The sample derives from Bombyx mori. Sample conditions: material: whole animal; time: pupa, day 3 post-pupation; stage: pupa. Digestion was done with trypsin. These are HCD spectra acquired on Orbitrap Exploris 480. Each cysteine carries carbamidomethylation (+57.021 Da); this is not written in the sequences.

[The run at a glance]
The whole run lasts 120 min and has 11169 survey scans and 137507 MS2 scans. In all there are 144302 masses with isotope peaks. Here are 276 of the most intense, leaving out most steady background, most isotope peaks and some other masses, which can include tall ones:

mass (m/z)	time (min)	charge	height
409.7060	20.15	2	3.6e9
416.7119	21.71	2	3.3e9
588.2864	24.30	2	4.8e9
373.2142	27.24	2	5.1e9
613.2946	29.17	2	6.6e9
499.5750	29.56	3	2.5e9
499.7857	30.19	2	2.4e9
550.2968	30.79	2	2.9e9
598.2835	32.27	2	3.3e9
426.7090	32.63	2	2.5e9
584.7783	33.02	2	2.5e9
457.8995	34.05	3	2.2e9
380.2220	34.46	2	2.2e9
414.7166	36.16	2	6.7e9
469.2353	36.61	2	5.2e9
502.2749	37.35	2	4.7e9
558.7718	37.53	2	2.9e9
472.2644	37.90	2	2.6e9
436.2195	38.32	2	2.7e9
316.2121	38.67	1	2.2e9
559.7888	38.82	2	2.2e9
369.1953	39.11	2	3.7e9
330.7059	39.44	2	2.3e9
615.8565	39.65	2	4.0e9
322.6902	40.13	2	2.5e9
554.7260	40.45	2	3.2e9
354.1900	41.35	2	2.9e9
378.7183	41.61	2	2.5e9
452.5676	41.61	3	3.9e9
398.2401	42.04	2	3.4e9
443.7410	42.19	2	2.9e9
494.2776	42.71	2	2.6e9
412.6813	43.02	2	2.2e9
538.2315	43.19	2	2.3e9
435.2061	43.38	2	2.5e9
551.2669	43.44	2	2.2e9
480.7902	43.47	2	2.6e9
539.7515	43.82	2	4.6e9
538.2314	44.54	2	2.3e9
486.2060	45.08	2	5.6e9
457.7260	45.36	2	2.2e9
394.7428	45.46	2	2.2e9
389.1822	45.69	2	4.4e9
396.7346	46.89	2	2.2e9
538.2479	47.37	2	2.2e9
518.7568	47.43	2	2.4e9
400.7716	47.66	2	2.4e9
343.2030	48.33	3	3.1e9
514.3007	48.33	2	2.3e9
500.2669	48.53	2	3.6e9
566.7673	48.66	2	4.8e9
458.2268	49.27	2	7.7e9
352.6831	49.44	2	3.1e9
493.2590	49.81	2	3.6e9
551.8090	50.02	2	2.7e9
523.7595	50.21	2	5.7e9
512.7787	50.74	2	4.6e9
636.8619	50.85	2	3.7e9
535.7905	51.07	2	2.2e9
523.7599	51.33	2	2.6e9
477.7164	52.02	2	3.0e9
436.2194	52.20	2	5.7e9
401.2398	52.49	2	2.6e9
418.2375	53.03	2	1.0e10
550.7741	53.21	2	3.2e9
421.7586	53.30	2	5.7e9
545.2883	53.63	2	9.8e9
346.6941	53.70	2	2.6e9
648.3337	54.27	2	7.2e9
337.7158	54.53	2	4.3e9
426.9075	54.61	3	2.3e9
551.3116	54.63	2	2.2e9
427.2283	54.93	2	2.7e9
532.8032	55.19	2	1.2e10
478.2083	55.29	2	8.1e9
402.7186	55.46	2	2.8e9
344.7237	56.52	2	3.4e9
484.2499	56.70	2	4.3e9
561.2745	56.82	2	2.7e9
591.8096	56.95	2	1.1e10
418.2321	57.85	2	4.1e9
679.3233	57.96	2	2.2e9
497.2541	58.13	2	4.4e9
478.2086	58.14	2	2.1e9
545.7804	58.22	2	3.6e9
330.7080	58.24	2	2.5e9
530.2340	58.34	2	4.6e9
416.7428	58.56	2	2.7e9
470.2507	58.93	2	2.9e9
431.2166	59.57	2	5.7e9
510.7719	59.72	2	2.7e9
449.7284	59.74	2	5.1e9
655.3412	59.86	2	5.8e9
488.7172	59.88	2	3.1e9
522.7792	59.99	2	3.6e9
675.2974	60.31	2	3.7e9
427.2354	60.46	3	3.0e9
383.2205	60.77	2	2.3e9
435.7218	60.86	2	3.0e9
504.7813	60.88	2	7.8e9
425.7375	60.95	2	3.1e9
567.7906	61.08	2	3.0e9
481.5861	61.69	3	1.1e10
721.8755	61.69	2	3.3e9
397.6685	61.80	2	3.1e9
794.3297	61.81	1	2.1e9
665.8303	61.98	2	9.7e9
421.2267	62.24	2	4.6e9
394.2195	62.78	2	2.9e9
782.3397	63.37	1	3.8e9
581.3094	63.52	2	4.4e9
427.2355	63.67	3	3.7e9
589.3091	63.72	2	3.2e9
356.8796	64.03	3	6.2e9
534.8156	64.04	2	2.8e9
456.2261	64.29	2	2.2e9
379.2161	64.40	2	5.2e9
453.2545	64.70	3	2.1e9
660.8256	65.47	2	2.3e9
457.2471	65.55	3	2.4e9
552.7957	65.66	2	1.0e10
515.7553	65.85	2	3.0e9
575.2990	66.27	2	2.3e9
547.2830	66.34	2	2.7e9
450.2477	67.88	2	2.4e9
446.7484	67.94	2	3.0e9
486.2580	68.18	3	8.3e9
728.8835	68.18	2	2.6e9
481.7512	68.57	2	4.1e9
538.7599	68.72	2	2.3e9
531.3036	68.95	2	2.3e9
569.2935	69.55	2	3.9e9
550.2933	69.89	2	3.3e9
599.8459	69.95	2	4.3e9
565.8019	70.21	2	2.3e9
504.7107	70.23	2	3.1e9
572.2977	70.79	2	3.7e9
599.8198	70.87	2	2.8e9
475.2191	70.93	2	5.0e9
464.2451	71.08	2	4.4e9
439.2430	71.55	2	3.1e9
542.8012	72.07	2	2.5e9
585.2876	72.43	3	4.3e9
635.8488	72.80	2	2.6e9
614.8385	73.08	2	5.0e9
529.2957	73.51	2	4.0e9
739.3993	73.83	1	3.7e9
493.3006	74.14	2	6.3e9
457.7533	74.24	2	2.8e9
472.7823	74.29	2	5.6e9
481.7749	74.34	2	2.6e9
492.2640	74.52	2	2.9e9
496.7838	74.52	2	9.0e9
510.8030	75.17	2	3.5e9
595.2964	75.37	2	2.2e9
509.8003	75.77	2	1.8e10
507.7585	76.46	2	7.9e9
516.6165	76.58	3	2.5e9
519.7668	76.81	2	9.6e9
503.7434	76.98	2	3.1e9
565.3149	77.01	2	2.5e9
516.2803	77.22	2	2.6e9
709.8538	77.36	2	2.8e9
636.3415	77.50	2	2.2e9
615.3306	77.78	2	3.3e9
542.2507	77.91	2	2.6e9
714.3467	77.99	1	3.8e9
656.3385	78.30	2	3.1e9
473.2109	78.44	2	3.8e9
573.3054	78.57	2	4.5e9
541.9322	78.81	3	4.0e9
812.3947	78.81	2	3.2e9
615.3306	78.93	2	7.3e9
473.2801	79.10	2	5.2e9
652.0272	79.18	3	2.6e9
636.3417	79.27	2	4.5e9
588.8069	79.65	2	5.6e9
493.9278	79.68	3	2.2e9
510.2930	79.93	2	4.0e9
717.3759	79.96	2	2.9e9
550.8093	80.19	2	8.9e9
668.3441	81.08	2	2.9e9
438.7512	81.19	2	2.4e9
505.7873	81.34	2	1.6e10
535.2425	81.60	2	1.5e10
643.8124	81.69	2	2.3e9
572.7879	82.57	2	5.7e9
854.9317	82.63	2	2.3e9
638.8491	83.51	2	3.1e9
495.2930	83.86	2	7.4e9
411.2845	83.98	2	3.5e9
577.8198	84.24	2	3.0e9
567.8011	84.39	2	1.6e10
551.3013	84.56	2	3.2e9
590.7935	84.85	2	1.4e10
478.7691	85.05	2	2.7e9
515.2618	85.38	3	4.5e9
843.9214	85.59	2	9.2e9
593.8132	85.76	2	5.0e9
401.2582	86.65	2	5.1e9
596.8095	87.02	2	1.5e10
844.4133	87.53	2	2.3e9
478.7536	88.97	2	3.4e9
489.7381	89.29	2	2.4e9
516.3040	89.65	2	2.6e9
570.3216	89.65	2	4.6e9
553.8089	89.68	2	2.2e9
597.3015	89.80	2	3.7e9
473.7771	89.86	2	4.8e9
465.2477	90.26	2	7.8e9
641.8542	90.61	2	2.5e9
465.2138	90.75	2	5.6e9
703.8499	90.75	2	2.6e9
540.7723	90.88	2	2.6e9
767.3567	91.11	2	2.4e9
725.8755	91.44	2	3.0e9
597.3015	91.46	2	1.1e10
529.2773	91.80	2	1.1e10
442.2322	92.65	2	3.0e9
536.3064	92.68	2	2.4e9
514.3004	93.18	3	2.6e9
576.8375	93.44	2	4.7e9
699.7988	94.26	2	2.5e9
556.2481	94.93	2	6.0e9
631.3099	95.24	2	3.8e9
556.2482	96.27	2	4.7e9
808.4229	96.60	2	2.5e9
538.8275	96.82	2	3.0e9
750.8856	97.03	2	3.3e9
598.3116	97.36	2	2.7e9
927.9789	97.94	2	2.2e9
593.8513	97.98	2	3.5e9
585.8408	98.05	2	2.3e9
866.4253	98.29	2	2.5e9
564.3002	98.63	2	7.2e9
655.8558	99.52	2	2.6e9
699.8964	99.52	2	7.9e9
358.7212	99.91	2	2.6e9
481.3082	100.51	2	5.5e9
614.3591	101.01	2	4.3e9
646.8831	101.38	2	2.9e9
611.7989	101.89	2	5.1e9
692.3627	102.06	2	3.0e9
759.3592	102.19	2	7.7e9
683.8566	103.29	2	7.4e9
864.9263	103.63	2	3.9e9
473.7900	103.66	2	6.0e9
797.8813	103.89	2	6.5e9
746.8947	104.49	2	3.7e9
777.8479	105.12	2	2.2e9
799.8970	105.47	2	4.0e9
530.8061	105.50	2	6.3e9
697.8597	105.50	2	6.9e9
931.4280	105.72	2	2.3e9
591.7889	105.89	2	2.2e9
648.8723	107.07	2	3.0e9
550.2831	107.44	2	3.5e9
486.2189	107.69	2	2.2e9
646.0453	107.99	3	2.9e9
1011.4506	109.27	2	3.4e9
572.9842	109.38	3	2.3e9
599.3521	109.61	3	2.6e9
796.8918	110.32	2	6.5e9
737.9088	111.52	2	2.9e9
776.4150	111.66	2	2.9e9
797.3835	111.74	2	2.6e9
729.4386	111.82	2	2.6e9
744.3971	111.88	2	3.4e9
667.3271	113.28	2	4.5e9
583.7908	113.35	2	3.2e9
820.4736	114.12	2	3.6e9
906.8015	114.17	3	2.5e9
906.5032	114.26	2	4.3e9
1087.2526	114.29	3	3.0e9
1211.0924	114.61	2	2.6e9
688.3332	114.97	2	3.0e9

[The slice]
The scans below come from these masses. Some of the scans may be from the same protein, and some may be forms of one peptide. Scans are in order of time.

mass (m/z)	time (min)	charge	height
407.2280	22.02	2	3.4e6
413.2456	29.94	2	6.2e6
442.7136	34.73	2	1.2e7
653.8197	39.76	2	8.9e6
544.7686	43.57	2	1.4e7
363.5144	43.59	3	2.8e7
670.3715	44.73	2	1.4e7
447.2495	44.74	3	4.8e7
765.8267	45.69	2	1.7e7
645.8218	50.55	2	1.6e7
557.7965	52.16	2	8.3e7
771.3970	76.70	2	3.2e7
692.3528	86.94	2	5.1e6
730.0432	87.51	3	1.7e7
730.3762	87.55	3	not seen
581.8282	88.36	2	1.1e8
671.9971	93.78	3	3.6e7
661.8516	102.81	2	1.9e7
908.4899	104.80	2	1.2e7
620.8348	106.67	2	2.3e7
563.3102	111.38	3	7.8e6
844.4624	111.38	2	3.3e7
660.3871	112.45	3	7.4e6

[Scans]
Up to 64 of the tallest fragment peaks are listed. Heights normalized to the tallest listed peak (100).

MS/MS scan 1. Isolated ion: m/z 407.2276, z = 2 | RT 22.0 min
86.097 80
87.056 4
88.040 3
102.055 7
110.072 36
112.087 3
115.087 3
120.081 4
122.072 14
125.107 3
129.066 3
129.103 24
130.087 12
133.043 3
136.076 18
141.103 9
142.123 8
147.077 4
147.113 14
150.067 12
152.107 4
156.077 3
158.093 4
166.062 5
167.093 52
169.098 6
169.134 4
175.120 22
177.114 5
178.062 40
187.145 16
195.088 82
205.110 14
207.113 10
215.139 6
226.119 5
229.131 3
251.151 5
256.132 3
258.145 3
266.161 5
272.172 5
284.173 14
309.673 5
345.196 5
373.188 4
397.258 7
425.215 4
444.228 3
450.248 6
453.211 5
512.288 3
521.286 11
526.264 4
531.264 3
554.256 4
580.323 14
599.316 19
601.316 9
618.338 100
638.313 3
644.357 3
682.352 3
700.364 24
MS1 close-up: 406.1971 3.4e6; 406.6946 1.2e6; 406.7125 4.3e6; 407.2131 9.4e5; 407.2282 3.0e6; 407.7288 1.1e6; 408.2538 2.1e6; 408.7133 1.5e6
Assignment: LTSDLHK
Confidence in the match: 95%
Explained peaks:
- Imm-L/I, 86.097
- Imm-D, 88.040
- Imm-H, 110.072
- y1-H2O, 129.103
- y1-NH3, 130.087
- y1, 147.113
- a2, 187.145
- b2, 215.139
- y2-H2O, 266.161
- y2, 284.173
- y3, 397.258
- internal-SDLH, 453.211
- y4, 512.288
- y5, 599.316
- y6-H2O, 682.352
- y6, 700.364

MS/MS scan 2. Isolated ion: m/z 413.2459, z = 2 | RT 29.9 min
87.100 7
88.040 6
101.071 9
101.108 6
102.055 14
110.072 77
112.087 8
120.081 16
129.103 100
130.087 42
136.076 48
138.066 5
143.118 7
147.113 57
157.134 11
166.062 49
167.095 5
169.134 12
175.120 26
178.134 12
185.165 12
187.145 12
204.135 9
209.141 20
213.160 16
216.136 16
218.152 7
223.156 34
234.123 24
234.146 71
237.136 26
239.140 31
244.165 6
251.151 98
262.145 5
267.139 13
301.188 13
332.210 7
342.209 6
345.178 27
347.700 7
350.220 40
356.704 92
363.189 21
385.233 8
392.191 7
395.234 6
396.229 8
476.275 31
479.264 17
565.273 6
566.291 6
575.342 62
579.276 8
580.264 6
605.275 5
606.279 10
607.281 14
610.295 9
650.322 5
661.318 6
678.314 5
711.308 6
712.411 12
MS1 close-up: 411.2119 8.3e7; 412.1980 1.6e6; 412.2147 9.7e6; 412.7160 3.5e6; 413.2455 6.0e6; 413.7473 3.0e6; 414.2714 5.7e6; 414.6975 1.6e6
Assignment: LHVIESK
Confidence in the match: 99%
Explained peaks:
- Imm-K, 101.108
- Imm-E, 102.055
- Imm-H, 110.072
- y1-H2O, 129.103
- y1-NH3, 130.087
- y1, 147.113
- internal-VI-CO, 185.165
- internal-HV-CO, 209.141
- internal-VI, 213.160
- y2-H2O, 216.136
- a2, 223.156
- y2, 234.146
- internal-HV, 237.136
- b2, 251.151
- b3-H2O, 332.210
- y3-H2O, 345.178
- y6-H2O²⁺, 347.700
- b3, 350.220
- y6²⁺, 356.704
- y3, 363.189
- y4, 476.275
- internal-HVIE, 479.264
- y5, 575.342

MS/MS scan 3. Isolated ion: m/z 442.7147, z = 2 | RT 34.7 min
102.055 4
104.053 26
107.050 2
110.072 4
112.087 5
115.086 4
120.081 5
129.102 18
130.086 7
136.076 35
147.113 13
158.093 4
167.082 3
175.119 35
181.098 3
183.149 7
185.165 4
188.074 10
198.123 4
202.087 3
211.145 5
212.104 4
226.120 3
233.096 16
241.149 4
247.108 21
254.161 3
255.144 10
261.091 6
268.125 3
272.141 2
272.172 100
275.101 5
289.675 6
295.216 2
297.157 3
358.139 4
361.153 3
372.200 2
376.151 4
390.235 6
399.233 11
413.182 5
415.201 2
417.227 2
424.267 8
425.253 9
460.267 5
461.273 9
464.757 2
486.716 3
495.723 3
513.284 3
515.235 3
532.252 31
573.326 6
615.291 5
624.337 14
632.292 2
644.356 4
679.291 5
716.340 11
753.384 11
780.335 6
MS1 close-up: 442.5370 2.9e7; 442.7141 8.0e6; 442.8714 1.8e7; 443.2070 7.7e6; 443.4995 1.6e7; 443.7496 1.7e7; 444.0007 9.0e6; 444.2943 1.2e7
Assignment: MEYAGSVK
Confidence in the match: 99%
Explained peaks:
- Imm-E, 102.055
- Imm-M, 104.053
- y1-H2O, 129.102
- y1-NH3, 130.086
- Imm-Y, 136.076
- y1, 147.113
- a2, 233.096
- b2, 261.091
- y4, 390.235
- y5, 461.273
- y6, 624.337
- y7, 753.384

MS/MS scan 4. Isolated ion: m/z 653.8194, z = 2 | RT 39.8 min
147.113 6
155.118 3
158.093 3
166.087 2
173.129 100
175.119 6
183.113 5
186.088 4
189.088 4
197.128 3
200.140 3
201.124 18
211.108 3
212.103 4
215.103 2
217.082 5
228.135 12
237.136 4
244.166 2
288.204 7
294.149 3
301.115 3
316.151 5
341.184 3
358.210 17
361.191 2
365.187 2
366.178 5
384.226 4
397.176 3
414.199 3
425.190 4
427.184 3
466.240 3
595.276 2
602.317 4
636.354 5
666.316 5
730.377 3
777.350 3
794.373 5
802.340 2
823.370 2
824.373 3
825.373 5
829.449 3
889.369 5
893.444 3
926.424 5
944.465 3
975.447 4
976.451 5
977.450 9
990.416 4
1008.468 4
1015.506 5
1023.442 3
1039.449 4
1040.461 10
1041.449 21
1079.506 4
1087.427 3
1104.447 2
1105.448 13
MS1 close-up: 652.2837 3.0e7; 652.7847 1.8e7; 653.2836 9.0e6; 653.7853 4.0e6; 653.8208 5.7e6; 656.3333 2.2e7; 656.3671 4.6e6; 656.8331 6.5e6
Assignment: LNADVQAETAM[+15.9949]K
Confidence in the match: 99%
Explained peaks:
- y1, 147.113
- a2, 200.140
- b2-NH3, 211.108
- b2, 228.135
- y2, 294.149
- y3, 365.187
- b4-NH3, 397.176
- b4, 414.199
- y5, 595.276
- y6-CH4SO, 602.317
- y6, 666.316
- y7-CH4SO, 730.377
- y7-NH3, 777.350
- y7, 794.373
- b8-NH3, 824.373
- y8-CH4SO, 829.449
- y8, 893.444
- y9-CH4SO, 944.465
- y9, 1008.468
- y10-CH4SO, 1015.506
- y10, 1079.506

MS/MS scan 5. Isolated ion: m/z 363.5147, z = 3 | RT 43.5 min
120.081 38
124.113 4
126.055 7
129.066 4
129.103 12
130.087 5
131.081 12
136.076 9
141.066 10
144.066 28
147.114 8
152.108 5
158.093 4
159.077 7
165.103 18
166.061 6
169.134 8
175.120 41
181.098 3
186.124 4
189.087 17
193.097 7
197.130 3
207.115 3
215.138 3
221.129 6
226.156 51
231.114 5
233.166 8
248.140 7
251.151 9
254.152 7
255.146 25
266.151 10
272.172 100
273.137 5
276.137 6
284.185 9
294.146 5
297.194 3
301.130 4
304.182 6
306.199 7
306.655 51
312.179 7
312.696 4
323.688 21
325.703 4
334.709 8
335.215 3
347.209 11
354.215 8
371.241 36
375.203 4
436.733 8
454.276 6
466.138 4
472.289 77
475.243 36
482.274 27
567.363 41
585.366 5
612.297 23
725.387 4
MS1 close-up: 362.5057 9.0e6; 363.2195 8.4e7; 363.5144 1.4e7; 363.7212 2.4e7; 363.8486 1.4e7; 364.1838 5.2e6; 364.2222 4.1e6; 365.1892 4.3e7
Assignment: DTFLHYHR
Confidence in the match: 99%
Explained peaks:
- Imm-F, 120.081
- Imm-Y, 136.076
- y1-NH3, 158.093
- y1, 175.120
- a2, 189.087
- y4²⁺, 306.655
- y2, 312.179
- y6²⁺, 436.733
- y3, 475.243
- y4, 612.297
- y5, 725.387

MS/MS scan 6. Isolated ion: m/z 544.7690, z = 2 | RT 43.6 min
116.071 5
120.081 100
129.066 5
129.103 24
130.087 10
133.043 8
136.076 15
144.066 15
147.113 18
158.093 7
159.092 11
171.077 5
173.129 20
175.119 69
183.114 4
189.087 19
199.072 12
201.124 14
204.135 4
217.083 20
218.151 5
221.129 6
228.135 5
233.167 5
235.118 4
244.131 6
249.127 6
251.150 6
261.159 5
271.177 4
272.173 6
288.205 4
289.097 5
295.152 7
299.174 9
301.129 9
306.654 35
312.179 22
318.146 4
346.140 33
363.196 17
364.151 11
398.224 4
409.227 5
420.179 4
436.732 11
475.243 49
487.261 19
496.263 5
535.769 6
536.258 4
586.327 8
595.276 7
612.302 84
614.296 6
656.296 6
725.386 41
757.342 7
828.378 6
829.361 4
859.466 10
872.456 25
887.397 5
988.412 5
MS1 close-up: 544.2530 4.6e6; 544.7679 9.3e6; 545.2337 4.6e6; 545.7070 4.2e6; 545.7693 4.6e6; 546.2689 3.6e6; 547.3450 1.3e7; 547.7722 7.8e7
Same neutral mass as scan 5, in a different charge state and at about the same time. Recurring here: that scan's y1, y2, y3, y4, y4²⁺, y5 and y6²⁺.
Assignment: DTFLHYHR
Confidence in the match: 99%
Explained peaks:
- Imm-F, 120.081
- Imm-Y, 136.076
- y1-NH3, 158.093
- y1, 175.119
- a2, 189.087
- b2-H2O, 199.072
- b2, 217.083
- internal-TF-CO, 221.129
- internal-FL-CO, 233.167
- internal-TF, 249.127
- internal-LH, 251.150
- internal-FL, 261.159
- y2-NH3, 295.152
- internal-HY, 301.129
- y4²⁺, 306.654
- y2, 312.179
- b3-H2O, 346.140
- y5²⁺, 363.196
- b3, 364.151
- y6²⁺, 436.732
- y3, 475.243
- prec-H2O²⁺, 535.769
- prec-NH3²⁺, 536.258
- y4-NH3, 595.276
- y4, 612.302
- b5, 614.296
- y5, 725.386
- y6, 872.456

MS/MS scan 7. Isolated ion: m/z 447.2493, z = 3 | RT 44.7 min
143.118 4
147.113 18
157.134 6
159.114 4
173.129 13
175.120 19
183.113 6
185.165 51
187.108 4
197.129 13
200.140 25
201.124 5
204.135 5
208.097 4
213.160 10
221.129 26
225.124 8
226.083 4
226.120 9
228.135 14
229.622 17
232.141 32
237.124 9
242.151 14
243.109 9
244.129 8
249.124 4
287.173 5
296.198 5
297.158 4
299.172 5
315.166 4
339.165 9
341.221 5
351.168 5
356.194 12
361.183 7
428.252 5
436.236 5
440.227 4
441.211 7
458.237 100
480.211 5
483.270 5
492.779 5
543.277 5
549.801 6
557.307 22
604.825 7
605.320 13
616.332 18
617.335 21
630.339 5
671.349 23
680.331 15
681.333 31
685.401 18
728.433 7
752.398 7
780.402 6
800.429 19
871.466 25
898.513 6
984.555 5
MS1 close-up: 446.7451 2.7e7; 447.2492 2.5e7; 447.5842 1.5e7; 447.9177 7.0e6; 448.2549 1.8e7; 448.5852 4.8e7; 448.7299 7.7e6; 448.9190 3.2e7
Assignment: IQNLADKVPEGR
Confidence in the match: 99%
Explained peaks:
- y1, 175.120
- internal-VP, 197.129
- internal-NL-CO, 200.140
- b2-NH3, 225.124
- internal-NL, 228.135
- y4²⁺, 229.622
- y2, 232.141
- b2, 242.151
- internal-QN, 243.109
- internal-DK, 244.129
- internal-NLA, 299.172
- internal-ADK, 315.166
- b3-NH3, 339.165
- b3, 356.194
- y3, 361.183
- internal-LADK, 428.252
- y8²⁺, 436.236
- y4-H2O, 440.227
- y4-NH3, 441.211
- y4, 458.237
- y9²⁺, 492.779
- y10²⁺, 549.801
- y5, 557.307
- y11-H2O²⁺, 604.825
- y11-NH3²⁺, 605.320
- y6, 685.401
- y7, 800.429
- y8, 871.466
- y9, 984.555

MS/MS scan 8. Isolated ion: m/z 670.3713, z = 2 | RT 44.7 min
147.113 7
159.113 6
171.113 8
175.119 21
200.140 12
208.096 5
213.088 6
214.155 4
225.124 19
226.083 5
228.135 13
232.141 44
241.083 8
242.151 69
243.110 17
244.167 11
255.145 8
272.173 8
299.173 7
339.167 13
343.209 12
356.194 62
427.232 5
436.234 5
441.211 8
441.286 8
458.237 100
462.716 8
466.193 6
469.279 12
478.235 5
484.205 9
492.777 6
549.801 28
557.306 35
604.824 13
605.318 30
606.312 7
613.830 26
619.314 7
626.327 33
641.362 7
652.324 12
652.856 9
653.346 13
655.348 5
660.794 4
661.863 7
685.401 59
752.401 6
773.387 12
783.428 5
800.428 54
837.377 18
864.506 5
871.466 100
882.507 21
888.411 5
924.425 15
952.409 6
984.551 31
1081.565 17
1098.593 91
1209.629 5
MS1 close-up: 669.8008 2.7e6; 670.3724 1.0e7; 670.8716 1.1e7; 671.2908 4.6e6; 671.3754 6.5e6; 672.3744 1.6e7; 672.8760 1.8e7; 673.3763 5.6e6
Same neutral mass as scan 7, at another charge and at about the same time. Shared peaks include that scan's y5, y6, y7, y8, y8²⁺, y9, y9²⁺ and y10²⁺.
Assignment: IQNLADKVPEGR
Confidence in the match: 99%
Explained peaks:
- y1, 175.119
- internal-NL-CO, 200.140
- a2, 214.155
- b2-NH3, 225.124
- internal-NL, 228.135
- y2, 232.141
- b2, 242.151
- internal-QN, 243.110
- internal-NLA, 299.173
- b3-NH3, 339.167
- b3, 356.194
- y8-H2O²⁺, 427.232
- y8²⁺, 436.234
- y4-NH3, 441.211
- a4, 441.286
- y4, 458.237
- b4, 469.279
- y9²⁺, 492.777
- y10²⁺, 549.801
- y5, 557.306
- y11-H2O²⁺, 604.824
- y11-NH3²⁺, 605.318
- y11²⁺, 613.830
- b6, 655.348
- prec-NH3²⁺, 661.863
- y6, 685.401
- y7, 800.428
- y8, 871.466
- b8, 882.507
- y9, 984.551
- y10-NH3, 1081.565
- y10, 1098.593
- y11-NH3, 1209.629

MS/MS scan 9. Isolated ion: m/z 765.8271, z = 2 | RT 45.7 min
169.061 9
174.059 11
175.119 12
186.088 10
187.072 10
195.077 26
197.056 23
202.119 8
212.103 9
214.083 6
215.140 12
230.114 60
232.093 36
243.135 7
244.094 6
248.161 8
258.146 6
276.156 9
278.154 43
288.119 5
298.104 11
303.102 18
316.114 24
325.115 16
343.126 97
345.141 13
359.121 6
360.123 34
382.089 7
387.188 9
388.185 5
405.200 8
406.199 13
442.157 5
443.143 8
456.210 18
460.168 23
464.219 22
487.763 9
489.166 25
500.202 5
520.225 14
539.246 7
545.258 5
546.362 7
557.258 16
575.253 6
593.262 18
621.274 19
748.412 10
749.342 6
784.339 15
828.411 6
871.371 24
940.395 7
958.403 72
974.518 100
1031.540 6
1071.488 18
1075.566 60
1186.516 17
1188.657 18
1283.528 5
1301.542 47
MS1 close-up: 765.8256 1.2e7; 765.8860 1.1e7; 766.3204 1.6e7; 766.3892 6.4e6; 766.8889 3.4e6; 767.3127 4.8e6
Assignment: TQDDISSYTDEEK
Confidence in the match: 99%
Explained peaks:
- a2, 202.119
- b2-H2O, 212.103
- b2, 230.114
- y2-H2O, 258.146
- y2, 276.156
- b3, 345.141
- internal-QDD, 359.121
- y3-H2O, 387.188
- y3, 405.200
- b4-H2O, 442.157
- b4-NH3, 443.143
- b4, 460.168
- y4, 520.225
- y5, 621.274
- y6, 784.339
- y7, 871.371
- y8-H2O, 940.395
- y8, 958.403
- y9, 1071.488
- y10, 1186.516
- y11-H2O, 1283.528
- y11, 1301.542

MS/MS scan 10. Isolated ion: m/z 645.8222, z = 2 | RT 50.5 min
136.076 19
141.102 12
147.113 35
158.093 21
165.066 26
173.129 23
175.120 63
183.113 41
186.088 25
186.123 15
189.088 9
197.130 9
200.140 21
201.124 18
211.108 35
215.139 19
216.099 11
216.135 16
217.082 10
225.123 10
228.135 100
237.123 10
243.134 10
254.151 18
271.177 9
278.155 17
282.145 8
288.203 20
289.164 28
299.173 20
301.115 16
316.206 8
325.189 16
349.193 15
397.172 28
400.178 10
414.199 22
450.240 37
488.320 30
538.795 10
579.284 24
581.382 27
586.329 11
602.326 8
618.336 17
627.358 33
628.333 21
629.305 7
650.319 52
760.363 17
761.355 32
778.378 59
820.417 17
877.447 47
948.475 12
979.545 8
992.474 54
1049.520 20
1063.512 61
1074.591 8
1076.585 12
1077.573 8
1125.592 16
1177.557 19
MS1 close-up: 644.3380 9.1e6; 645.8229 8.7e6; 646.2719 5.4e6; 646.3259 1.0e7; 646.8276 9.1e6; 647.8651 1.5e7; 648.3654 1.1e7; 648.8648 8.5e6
Against scan 4, this peptide measures about 15.99 Da lighter. Shared peaks include scan 4's b2, b4 and y1. Moved by the same mass: scan 4's y2 to 278.155, y3 to 349.193, y5 to 579.284, y6 to 650.319, y7 to 778.378.
Assignment: LNADVQAETAMK
Confidence in the match: 99%
Explained peaks:
- y1, 147.113
- internal-NA-CO, 158.093
- internal-NA, 186.088
- a2, 200.140
- b2-NH3, 211.108
- b2, 228.135
- a3, 271.177
- y2, 278.155
- b3-NH3, 282.145
- b3, 299.173
- internal-NAD, 301.115
- y3, 349.193
- b4-NH3, 397.172
- b4, 414.199
- y4, 450.240
- y5, 579.284
- y6, 650.319
- y7-H2O, 760.363
- y7-NH3, 761.355
- y7, 778.378
- y8, 877.447
- y9, 992.474
- y10, 1063.512
- y11, 1177.557

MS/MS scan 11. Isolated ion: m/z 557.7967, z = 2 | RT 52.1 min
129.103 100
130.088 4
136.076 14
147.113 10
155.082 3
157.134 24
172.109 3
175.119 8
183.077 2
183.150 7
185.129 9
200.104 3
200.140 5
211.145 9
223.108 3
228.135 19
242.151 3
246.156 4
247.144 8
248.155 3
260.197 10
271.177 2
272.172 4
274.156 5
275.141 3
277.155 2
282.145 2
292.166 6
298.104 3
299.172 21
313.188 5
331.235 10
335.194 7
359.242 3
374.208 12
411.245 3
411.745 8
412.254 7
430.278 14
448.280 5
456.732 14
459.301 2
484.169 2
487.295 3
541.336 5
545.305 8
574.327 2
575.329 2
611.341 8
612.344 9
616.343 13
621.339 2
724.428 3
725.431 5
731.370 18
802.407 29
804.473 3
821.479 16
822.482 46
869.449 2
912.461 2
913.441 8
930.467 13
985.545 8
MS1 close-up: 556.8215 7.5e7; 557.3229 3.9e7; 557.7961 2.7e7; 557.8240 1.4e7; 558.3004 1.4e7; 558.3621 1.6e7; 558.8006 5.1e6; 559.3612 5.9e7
Assignment: ALQADADALAR
Confidence in the match: 99%
Explained peaks:
- a2, 157.134
- y1, 175.119
- b2, 185.129
- y2, 246.156
- b3, 313.188
- y3, 359.242
- y4, 430.278
- y9-H2O²⁺, 456.732
- y5, 545.305
- y6, 616.343
- y7, 731.370
- y8, 802.407
- y9-H2O, 912.461
- y9-NH3, 913.441
- y9, 930.467
Probably mixed in: KYPLYLSTK (2+), giving y1 147.113, b2 292.166, y3 335.194, y4 448.280, y5 611.341, y6 724.428, y7 821.479

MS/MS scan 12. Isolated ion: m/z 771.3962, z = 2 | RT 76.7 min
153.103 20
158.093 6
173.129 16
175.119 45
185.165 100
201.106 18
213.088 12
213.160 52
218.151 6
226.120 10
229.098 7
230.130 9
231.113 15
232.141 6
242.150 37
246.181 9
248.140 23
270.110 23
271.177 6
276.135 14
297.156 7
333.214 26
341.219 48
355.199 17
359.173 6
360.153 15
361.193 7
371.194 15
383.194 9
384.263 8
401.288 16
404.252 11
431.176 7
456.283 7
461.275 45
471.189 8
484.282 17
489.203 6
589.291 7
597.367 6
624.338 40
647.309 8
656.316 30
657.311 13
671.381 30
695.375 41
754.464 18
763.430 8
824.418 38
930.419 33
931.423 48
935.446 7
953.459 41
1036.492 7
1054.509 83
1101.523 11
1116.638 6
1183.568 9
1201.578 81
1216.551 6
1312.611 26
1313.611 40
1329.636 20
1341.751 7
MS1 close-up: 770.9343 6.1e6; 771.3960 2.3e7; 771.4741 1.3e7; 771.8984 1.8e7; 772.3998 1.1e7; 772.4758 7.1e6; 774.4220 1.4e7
Assignment: VLQFTEEAYGASVK
Confidence in the match: 99%
Explained peaks:
- a2, 185.165
- b2, 213.160
- internal-LQ, 242.150
- y2, 246.181
- internal-QF-CO, 248.140
- internal-QF, 276.135
- y3, 333.214
- b3, 341.219
- y4, 404.252
- internal-TEEA, 431.176
- y5, 461.275
- y6, 624.338
- y12-H2O²⁺, 656.316
- y7, 695.375
- y8, 824.418
- y9-H2O, 935.446
- y9, 953.459
- y10-H2O, 1036.492
- y10, 1054.509
- y11-H2O, 1183.568
- y11, 1201.578
- y12-NH3, 1312.611
- y12-NH3 13C, 1313.611
- y12, 1329.636

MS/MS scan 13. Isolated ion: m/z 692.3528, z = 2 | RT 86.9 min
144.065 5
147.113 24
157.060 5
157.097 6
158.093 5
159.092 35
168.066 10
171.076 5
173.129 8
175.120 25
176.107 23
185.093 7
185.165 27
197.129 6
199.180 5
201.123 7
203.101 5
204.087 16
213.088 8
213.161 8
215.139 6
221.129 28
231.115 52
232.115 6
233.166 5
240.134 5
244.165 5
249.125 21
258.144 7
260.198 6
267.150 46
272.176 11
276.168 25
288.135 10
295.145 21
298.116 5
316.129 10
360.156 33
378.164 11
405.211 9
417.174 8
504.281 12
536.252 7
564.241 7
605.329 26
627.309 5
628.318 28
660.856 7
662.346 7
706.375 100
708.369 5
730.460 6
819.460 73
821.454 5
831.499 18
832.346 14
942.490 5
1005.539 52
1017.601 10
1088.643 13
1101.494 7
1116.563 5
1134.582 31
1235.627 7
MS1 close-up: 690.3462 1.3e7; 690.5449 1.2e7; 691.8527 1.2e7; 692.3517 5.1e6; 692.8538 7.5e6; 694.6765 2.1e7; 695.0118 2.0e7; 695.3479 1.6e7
Assignment: FTEWITTVETR at M+1
Confidence in the match: 99%
Explained peaks:
- y1-NH3, 158.093
- Imm-W, 159.092
- internal-TV-CO, 173.129
- y1, 175.120
- internal-IT-H2O, 197.129
- internal-TV, 201.123
- internal-IT, 215.139
- a2, 221.129
- b2-H2O, 231.115
- b2, 249.125
- y2, 276.168
- internal-EW-CO, 288.135
- internal-EW, 316.129
- b3-H2O, 360.156
- b3, 378.164
- y3, 405.211
- y4, 504.281
- a4, 536.252
- b4, 564.241
- y5, 605.329
- y6, 706.375
- y7, 819.460
- y8, 1005.539
- y9-H2O, 1116.563
- y9, 1134.582
- y10, 1235.627

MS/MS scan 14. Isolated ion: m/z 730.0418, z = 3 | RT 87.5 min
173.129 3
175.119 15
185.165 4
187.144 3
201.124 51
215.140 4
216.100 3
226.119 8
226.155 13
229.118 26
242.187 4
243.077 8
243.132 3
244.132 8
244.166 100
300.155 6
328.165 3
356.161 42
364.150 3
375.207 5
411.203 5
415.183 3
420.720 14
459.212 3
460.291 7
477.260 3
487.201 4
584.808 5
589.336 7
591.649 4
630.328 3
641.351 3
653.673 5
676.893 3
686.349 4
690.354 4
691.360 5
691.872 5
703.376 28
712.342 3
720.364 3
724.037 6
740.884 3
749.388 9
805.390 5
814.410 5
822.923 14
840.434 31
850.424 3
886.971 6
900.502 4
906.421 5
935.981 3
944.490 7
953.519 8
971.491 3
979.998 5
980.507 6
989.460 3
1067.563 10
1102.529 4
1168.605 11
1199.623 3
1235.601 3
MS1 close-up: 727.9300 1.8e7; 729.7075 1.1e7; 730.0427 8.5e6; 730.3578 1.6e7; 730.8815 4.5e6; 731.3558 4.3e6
Assignment: DLADKFDTLTNLHNETLAR at M+1
Confidence in the match: 99%
Explained peaks:
- y1, 175.119
- internal-TL-CO, 187.144
- a2, 201.124
- internal-TL, 215.140
- internal-TN, 216.100
- b2, 229.118
- internal-DK, 244.132
- b3, 300.155
- internal-FDT, 364.150
- b4, 415.183
- y7²⁺, 420.720
- y4, 460.291
- y8²⁺, 477.260
- y10²⁺, 584.808
- y5, 589.336
- y11²⁺, 641.351
- y17³⁺, 653.673
- y6-NH3, 686.349
- b6, 690.354
- b6 13C, 691.360
- y12²⁺, 691.872
- y6, 703.376
- prec-NH3³⁺, 724.037
- y13²⁺, 749.388
- y14-NH3²⁺, 814.410
- y14²⁺, 822.923
- y7, 840.434
- y15²⁺, 886.971
- b8, 906.421
- y16²⁺, 944.490
- y8, 953.519
- b17²⁺, 971.491
- y17²⁺, 979.998
- y17²⁺ 13C, 980.507
- y9, 1067.563
- y10, 1168.605

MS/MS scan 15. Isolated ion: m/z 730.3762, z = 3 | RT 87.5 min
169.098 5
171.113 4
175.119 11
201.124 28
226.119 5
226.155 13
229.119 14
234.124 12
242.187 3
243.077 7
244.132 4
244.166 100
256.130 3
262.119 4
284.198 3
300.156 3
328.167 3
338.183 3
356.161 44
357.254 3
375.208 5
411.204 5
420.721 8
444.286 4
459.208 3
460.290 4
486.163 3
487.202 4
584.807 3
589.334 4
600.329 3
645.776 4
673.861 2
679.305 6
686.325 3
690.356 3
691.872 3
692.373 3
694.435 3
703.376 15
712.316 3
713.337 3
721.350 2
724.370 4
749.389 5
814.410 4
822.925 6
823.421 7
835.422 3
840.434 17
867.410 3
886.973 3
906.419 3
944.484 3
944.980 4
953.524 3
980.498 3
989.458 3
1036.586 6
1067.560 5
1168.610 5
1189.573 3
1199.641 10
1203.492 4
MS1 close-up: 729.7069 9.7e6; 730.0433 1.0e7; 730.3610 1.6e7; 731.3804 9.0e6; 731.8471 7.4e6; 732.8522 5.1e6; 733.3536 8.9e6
Assignment: DLADKFDTLTNLHNETLAR at M+2
Confidence in the match: 99%
Explained peaks:
- y1, 175.119
- a2, 201.124
- b2, 229.119
- b3, 300.156
- y7²⁺, 420.721
- y4, 460.290
- y10²⁺, 584.807
- y5, 589.334
- y12²⁺, 691.872
- y12²⁺ 13C, 692.373
- y6, 703.376
- y13²⁺, 749.389
- y14-NH3²⁺, 814.410
- y14²⁺, 822.925
- y14²⁺ 13C, 823.421
- y7, 840.434
- y15²⁺, 886.973
- b8, 906.419
- y16²⁺, 944.484
- y16²⁺ 13C, 944.980
- y8, 953.524
- y9, 1067.560
- y10, 1168.610

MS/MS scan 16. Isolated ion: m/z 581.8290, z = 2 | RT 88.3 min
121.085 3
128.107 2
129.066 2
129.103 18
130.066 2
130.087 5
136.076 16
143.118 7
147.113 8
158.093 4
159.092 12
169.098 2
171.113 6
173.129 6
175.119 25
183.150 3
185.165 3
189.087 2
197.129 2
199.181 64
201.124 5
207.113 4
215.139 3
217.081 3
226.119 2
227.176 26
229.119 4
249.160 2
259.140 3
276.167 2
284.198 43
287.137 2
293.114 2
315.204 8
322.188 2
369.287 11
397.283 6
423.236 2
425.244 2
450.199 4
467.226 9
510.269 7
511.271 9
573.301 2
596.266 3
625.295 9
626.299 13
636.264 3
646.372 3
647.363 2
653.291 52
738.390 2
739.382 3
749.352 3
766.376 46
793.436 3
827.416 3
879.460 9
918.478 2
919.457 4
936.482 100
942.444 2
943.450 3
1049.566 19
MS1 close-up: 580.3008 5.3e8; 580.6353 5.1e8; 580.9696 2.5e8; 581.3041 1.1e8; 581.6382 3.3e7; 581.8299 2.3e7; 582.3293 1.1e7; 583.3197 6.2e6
Assignment: ILGLIGEYER
Confidence in the match: 99%
Explained peaks:
- Imm-Y, 136.076
- internal-LG-CO, 143.118
- y1-NH3, 158.093
- internal-LG, 171.113
- y1, 175.119
- a2, 199.181
- b2, 227.176
- b3, 284.198
- y2-NH3, 287.137
- internal-EY, 293.114
- a4, 369.287
- b4, 397.283
- y3-NH3, 450.199
- y3, 467.226
- y4, 596.266
- y5-NH3, 636.264
- y5, 653.291
- y6-NH3, 749.352
- y6, 766.376
- y7, 879.460
- y8-H2O, 918.478
- y8-NH3, 919.457
- y8, 936.482
- y9, 1049.566

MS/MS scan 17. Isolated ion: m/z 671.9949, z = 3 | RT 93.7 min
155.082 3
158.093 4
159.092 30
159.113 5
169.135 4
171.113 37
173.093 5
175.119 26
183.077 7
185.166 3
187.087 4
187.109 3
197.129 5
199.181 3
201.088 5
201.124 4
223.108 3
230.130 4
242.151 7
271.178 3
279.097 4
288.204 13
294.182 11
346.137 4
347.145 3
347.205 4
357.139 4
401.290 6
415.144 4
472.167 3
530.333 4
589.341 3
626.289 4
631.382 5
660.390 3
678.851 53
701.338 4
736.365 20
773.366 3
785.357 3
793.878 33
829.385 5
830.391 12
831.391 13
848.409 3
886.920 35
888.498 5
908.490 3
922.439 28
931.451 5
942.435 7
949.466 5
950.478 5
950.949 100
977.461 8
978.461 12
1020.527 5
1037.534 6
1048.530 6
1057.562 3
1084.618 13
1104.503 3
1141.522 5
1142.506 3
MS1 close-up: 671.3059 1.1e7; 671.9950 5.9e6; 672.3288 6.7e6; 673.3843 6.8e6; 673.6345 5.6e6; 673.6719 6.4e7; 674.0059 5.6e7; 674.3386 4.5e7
Assignment: IGAWDDYRENYTELLR
Confidence in the match: 99%
Explained peaks:
- y1-NH3, 158.093
- Imm-W, 159.092
- b2, 171.113
- y1, 175.119
- b3, 242.151
- y2-NH3, 271.178
- internal-DY, 279.097
- y2, 288.204
- y3, 401.290
- y4, 530.333
- y5, 631.382
- y10²⁺, 678.851
- y11²⁺, 736.365
- y12²⁺, 793.878
- y13²⁺, 886.920
- y7, 908.490
- y14²⁺, 922.439
- y15-NH3²⁺, 942.435
- y15²⁺, 950.949
- y8, 1037.534

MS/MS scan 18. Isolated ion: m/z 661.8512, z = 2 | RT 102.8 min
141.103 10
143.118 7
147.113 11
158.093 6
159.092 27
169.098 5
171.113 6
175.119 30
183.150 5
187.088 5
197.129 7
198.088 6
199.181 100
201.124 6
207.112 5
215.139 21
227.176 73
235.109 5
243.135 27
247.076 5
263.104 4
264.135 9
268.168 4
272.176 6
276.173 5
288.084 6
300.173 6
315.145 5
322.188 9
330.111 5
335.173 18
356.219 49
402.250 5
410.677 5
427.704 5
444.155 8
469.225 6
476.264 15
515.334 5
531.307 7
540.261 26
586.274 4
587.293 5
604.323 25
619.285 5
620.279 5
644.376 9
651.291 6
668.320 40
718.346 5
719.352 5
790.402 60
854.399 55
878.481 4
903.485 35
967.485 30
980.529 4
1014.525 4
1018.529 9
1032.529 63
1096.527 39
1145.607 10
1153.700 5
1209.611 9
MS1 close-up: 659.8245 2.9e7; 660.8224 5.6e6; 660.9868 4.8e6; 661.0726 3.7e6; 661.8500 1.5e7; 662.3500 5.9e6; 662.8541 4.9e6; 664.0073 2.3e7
Assignment: ILELWQAM[+15.9949]FR
Confidence in the match: 99%
Explained peaks:
- y1-NH3, 158.093
- Imm-W, 159.092
- y1, 175.119
- a2, 199.181
- internal-LE-CO, 215.139
- b2, 227.176
- internal-LE, 243.135
- internal-LW-CO, 272.176
- internal-LW, 300.173
- internal-WQ, 315.145
- y2, 322.188
- b3, 356.219
- y6²⁺, 427.704
- y3, 469.225
- y4-CH4SO, 476.264
- y4, 540.261
- y5-CH4SO, 604.323
- y5-NH3, 651.291
- y5, 668.320
- y6-CH4SO, 790.402
- y6, 854.399
- y7-CH4SO, 903.485
- y7, 967.485
- y8-CH4SO, 1032.529
- y8, 1096.527
- y9-CH4SO, 1145.607
- y9, 1209.611

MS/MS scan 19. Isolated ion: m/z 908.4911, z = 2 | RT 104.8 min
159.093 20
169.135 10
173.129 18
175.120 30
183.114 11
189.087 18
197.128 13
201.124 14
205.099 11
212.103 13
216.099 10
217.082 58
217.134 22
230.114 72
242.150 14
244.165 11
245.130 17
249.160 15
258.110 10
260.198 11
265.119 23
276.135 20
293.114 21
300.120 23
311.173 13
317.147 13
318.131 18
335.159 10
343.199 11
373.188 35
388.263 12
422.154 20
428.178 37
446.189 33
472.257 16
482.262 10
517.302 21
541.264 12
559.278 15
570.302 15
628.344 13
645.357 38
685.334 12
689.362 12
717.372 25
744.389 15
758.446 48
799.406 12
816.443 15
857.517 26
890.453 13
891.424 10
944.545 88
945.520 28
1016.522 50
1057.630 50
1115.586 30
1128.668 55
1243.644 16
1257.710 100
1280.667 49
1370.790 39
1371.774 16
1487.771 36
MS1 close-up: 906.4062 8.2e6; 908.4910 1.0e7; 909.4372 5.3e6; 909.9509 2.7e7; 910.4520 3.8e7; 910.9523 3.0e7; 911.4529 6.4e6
Assignment: SETQIEALSVIQEQLK
Confidence in the match: 99%
Explained peaks:
- internal-LS-CO, 173.129
- internal-LS-H2O, 183.114
- a2, 189.087
- internal-LS, 201.124
- internal-TQ-H2O, 212.103
- b2, 217.082
- internal-TQ, 230.114
- internal-QI, 242.150
- internal-QE, 258.110
- y2, 260.198
- b3-H2O, 300.120
- b3, 318.131
- internal-TQI, 343.199
- y3, 388.263
- b4-H2O, 428.178
- b4, 446.189
- y4, 517.302
- b5-H2O, 541.264
- b5, 559.278
- y5, 645.357
- y6, 758.446
- y7, 857.517
- y8, 944.545
- y9, 1057.630
- y10, 1128.668
- y11, 1257.710
- y12, 1370.790

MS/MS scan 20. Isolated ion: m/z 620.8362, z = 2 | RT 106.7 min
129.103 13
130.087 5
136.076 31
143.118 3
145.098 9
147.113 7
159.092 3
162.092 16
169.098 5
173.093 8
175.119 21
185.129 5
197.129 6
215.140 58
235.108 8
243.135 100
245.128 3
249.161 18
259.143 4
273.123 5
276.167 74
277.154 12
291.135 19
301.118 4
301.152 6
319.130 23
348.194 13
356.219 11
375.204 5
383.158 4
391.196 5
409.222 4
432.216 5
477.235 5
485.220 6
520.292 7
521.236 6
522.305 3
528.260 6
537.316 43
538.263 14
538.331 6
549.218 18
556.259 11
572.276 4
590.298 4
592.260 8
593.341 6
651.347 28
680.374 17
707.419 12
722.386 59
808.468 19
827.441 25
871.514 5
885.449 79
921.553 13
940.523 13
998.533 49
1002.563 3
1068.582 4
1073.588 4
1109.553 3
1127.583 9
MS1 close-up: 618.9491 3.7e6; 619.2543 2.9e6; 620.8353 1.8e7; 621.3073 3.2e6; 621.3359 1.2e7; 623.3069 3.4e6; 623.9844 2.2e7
Assignment: LEIYAIFDTR
Confidence in the match: 99%
Explained peaks:
- Imm-Y, 136.076
- y1, 175.119
- internal-AI, 185.129
- a2, 215.140
- internal-YA, 235.108
- b2, 243.135
- internal-IY-CO, 249.161
- y2-NH3, 259.143
- y2, 276.167
- internal-IY, 277.154
- internal-IYA, 348.194
- b3, 356.219
- y3, 391.196
- internal-EIYA, 477.235
- y4-NH3, 521.236
- y4, 538.263
- y5, 651.347
- y6, 722.386
- y7, 885.449
- y8, 998.533
- y9, 1127.583

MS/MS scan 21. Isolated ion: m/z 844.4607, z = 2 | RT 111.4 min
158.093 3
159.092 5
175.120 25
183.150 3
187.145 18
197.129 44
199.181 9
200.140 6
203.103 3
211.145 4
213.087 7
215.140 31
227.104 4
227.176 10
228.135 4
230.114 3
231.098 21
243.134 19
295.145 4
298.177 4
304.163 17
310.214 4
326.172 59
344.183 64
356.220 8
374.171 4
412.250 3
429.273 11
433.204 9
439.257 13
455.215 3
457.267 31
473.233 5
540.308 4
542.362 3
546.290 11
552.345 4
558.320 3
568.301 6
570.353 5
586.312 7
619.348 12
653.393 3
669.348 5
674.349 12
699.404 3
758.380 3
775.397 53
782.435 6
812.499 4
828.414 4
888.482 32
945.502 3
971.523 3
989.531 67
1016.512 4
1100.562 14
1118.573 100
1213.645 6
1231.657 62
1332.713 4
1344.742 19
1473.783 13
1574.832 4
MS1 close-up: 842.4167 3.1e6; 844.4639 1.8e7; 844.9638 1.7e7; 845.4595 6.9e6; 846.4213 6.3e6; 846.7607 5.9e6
Assignment: ITELLETITQLEER
Confidence in the match: 99%
Explained peaks:
- y1-NH3, 158.093
- y1, 175.120
- a2, 187.145
- b2-H2O, 197.129
- internal-LL-CO, 199.181
- internal-TE-CO, 203.103
- internal-TE-H2O, 213.087
- b2, 215.140
- internal-LL, 227.176
- internal-TQ, 230.114
- internal-TE, 231.098
- internal-EL, 243.134
- y2, 304.163
- b3-H2O, 326.172
- b3, 344.183
- internal-ELL, 356.220
- a4, 429.273
- y3, 433.204
- b4-H2O, 439.257
- b4, 457.267
- y4, 546.290
- b5-H2O, 552.345
- b5, 570.353
- y5, 674.349
- y6, 775.397
- b7-H2O, 782.435
- y7, 888.482
- y8-H2O, 971.523
- y8, 989.531
- y9-H2O, 1100.562
- y9, 1118.573
- y10-H2O, 1213.645
- y10, 1231.657
- y11, 1344.742
- y12, 1473.783
- y13, 1574.832

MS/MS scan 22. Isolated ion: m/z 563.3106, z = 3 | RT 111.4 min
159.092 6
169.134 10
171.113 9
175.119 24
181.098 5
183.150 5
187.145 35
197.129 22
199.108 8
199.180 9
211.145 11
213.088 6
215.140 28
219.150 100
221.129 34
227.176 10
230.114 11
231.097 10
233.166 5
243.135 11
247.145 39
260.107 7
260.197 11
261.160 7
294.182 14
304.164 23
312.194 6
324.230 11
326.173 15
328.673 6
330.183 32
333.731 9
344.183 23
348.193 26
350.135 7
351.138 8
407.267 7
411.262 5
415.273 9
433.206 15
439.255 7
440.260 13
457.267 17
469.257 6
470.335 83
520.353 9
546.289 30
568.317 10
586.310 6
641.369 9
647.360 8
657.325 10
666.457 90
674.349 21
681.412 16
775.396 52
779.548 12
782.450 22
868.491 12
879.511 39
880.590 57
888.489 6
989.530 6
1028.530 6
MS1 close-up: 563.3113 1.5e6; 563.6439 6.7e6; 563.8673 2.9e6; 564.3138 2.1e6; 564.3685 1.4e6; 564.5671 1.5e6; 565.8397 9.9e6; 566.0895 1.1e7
The same neutral mass as scan 21, in a different charge state and at about the same time. The peaks in common include scan 21's y1, y2, y3, y4, y5, y6, y7 and y8.
Assignment: ITELLETITQLEER
Confidence in the match: 99%
Explained peaks:
- y1, 175.119
- a2, 187.145
- b2-H2O, 197.129
- b2, 215.140
- y2, 304.164
- b3-H2O, 326.173
- y5-H2O²⁺, 328.673
- b3, 344.183
- y3, 433.206
- b4-H2O, 439.255
- b4, 457.267
- y4, 546.289
- y5-NH3, 657.325
- y5, 674.349
- y6, 775.396
- y7, 888.489
- y8, 989.530

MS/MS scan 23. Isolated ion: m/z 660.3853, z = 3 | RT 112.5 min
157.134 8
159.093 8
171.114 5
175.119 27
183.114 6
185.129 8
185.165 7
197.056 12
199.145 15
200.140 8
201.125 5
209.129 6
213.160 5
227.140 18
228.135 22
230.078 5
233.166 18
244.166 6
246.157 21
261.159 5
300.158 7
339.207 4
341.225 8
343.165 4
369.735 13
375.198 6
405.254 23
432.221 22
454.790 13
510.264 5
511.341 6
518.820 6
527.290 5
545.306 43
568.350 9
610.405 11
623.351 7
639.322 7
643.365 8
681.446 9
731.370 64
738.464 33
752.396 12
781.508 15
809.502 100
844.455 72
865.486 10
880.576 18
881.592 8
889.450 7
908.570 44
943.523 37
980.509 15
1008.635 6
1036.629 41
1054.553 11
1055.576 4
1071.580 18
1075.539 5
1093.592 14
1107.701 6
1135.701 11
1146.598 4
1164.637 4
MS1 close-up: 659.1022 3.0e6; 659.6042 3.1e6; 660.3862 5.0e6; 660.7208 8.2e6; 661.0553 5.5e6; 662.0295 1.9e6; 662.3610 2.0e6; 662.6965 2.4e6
Assignment: RLQLVAGAVQVLADLGEAR
Confidence in the match: 99%
Explained peaks:
- internal-LA-CO, 157.134
- internal-VA, 171.114
- y1, 175.119
- internal-LA, 185.129
- internal-LV-CO, 185.165
- internal-VQ-CO, 200.140
- internal-LV, 213.160
- internal-VQ, 228.135
- y2, 246.157
- internal-LAD, 300.158
- b6²⁺, 341.225
- b7²⁺, 369.735
- y3, 375.198
- b8²⁺, 405.254
- y4, 432.221
- b9²⁺, 454.790
- b4, 511.341
- b10²⁺, 518.820
- y5-H2O, 527.290
- y5, 545.306
- b11²⁺, 568.350
- b5, 610.405
- b6, 681.446
- y7, 731.370
- b7, 738.464
- a8, 781.508
- b8, 809.502
- y8, 844.455
- a9, 880.576
- b9, 908.570
- y9, 943.523
- a10, 1008.635
- b10, 1036.629
- y10-NH3, 1054.553
- y10, 1071.580
- a11, 1107.701
- b11, 1135.701

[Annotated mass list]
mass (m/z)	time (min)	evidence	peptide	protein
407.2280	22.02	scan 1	LTSDLHK	Nesprin-1 (A0A8R2LZD3)
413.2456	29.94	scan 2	LHVIESK	Nesprin-1 (A0A8R2LZD3)
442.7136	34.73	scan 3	MEYAGSVK	Nesprin-1 (A0A8R2LZD3)
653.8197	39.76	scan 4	LNADVQAETAM[+15.9949]K	Nesprin-1 (A0A8R2LZD3)
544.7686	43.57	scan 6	DTFLHYHR	Nesprin-1 (A0A8R2LZD3)
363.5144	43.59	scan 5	DTFLHYHR	Nesprin-1 (A0A8R2LZD3)
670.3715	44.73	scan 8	IQNLADKVPEGR	Nesprin-1 (A0A8R2LZD3)
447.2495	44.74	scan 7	IQNLADKVPEGR	Nesprin-1 (A0A8R2LZD3)
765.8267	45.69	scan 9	TQDDISSYTDEEK	Nesprin-1 (A0A8R2LZD3)
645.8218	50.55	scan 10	LNADVQAETAMK	Nesprin-1 (A0A8R2LZD3)
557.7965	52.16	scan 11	ALQADADALAR	Nesprin-1 (A0A8R2LZD3)
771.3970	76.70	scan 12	VLQFTEEAYGASVK	Nesprin-1 (A0A8R2LZD3)
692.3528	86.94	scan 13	FTEWITTVETR at M+1	Nesprin-1 (A0A8R2LZD3)
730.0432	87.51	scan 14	DLADKFDTLTNLHNETLAR at M+1	Nesprin-1 (A0A8R2LZD3)
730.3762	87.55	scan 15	DLADKFDTLTNLHNETLAR at M+2	Nesprin-1 (A0A8R2LZD3)
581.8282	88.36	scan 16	ILGLIGEYER	Nesprin-1 (A0A8R2LZD3)
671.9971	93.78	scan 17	IGAWDDYRENYTELLR	Nesprin-1 (A0A8R2LZD3)
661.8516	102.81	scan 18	ILELWQAM[+15.9949]FR	Nesprin-1 (A0A8R2LZD3)
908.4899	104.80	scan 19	SETQIEALSVIQEQLK	Nesprin-1 (A0A8R2LZD3)
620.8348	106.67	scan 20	LEIYAIFDTR	Nesprin-1 (A0A8R2LZD3)
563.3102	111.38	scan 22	ITELLETITQLEER	Nesprin-1 (A0A8R2LZD3)
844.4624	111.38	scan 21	ITELLETITQLEER	Nesprin-1 (A0A8R2LZD3)
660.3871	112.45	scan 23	RLQLVAGAVQVLADLGEAR	Nesprin-1 (A0A8R2LZD3)

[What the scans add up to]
- Scans 1, 2, 3, 4, 5, 6, 7, 8, 9, 10, 11, 12, 13, 14, 15, 16, 17, 18, 19, 20, 21, 22 and 23: 18 peptides of Nesprin-1 (A0A8R2LZD3). These scans cover residues 15580-15609, 15684-15701, 15773-15791, 15803-15818, 15847-15858, 15871-15892, 15911-15927, 15932-15944, 15967-15982, 16022-16031, 16035-16045, 16068-16079, 16133-16146 and 16154-16160 of its 16957 residues.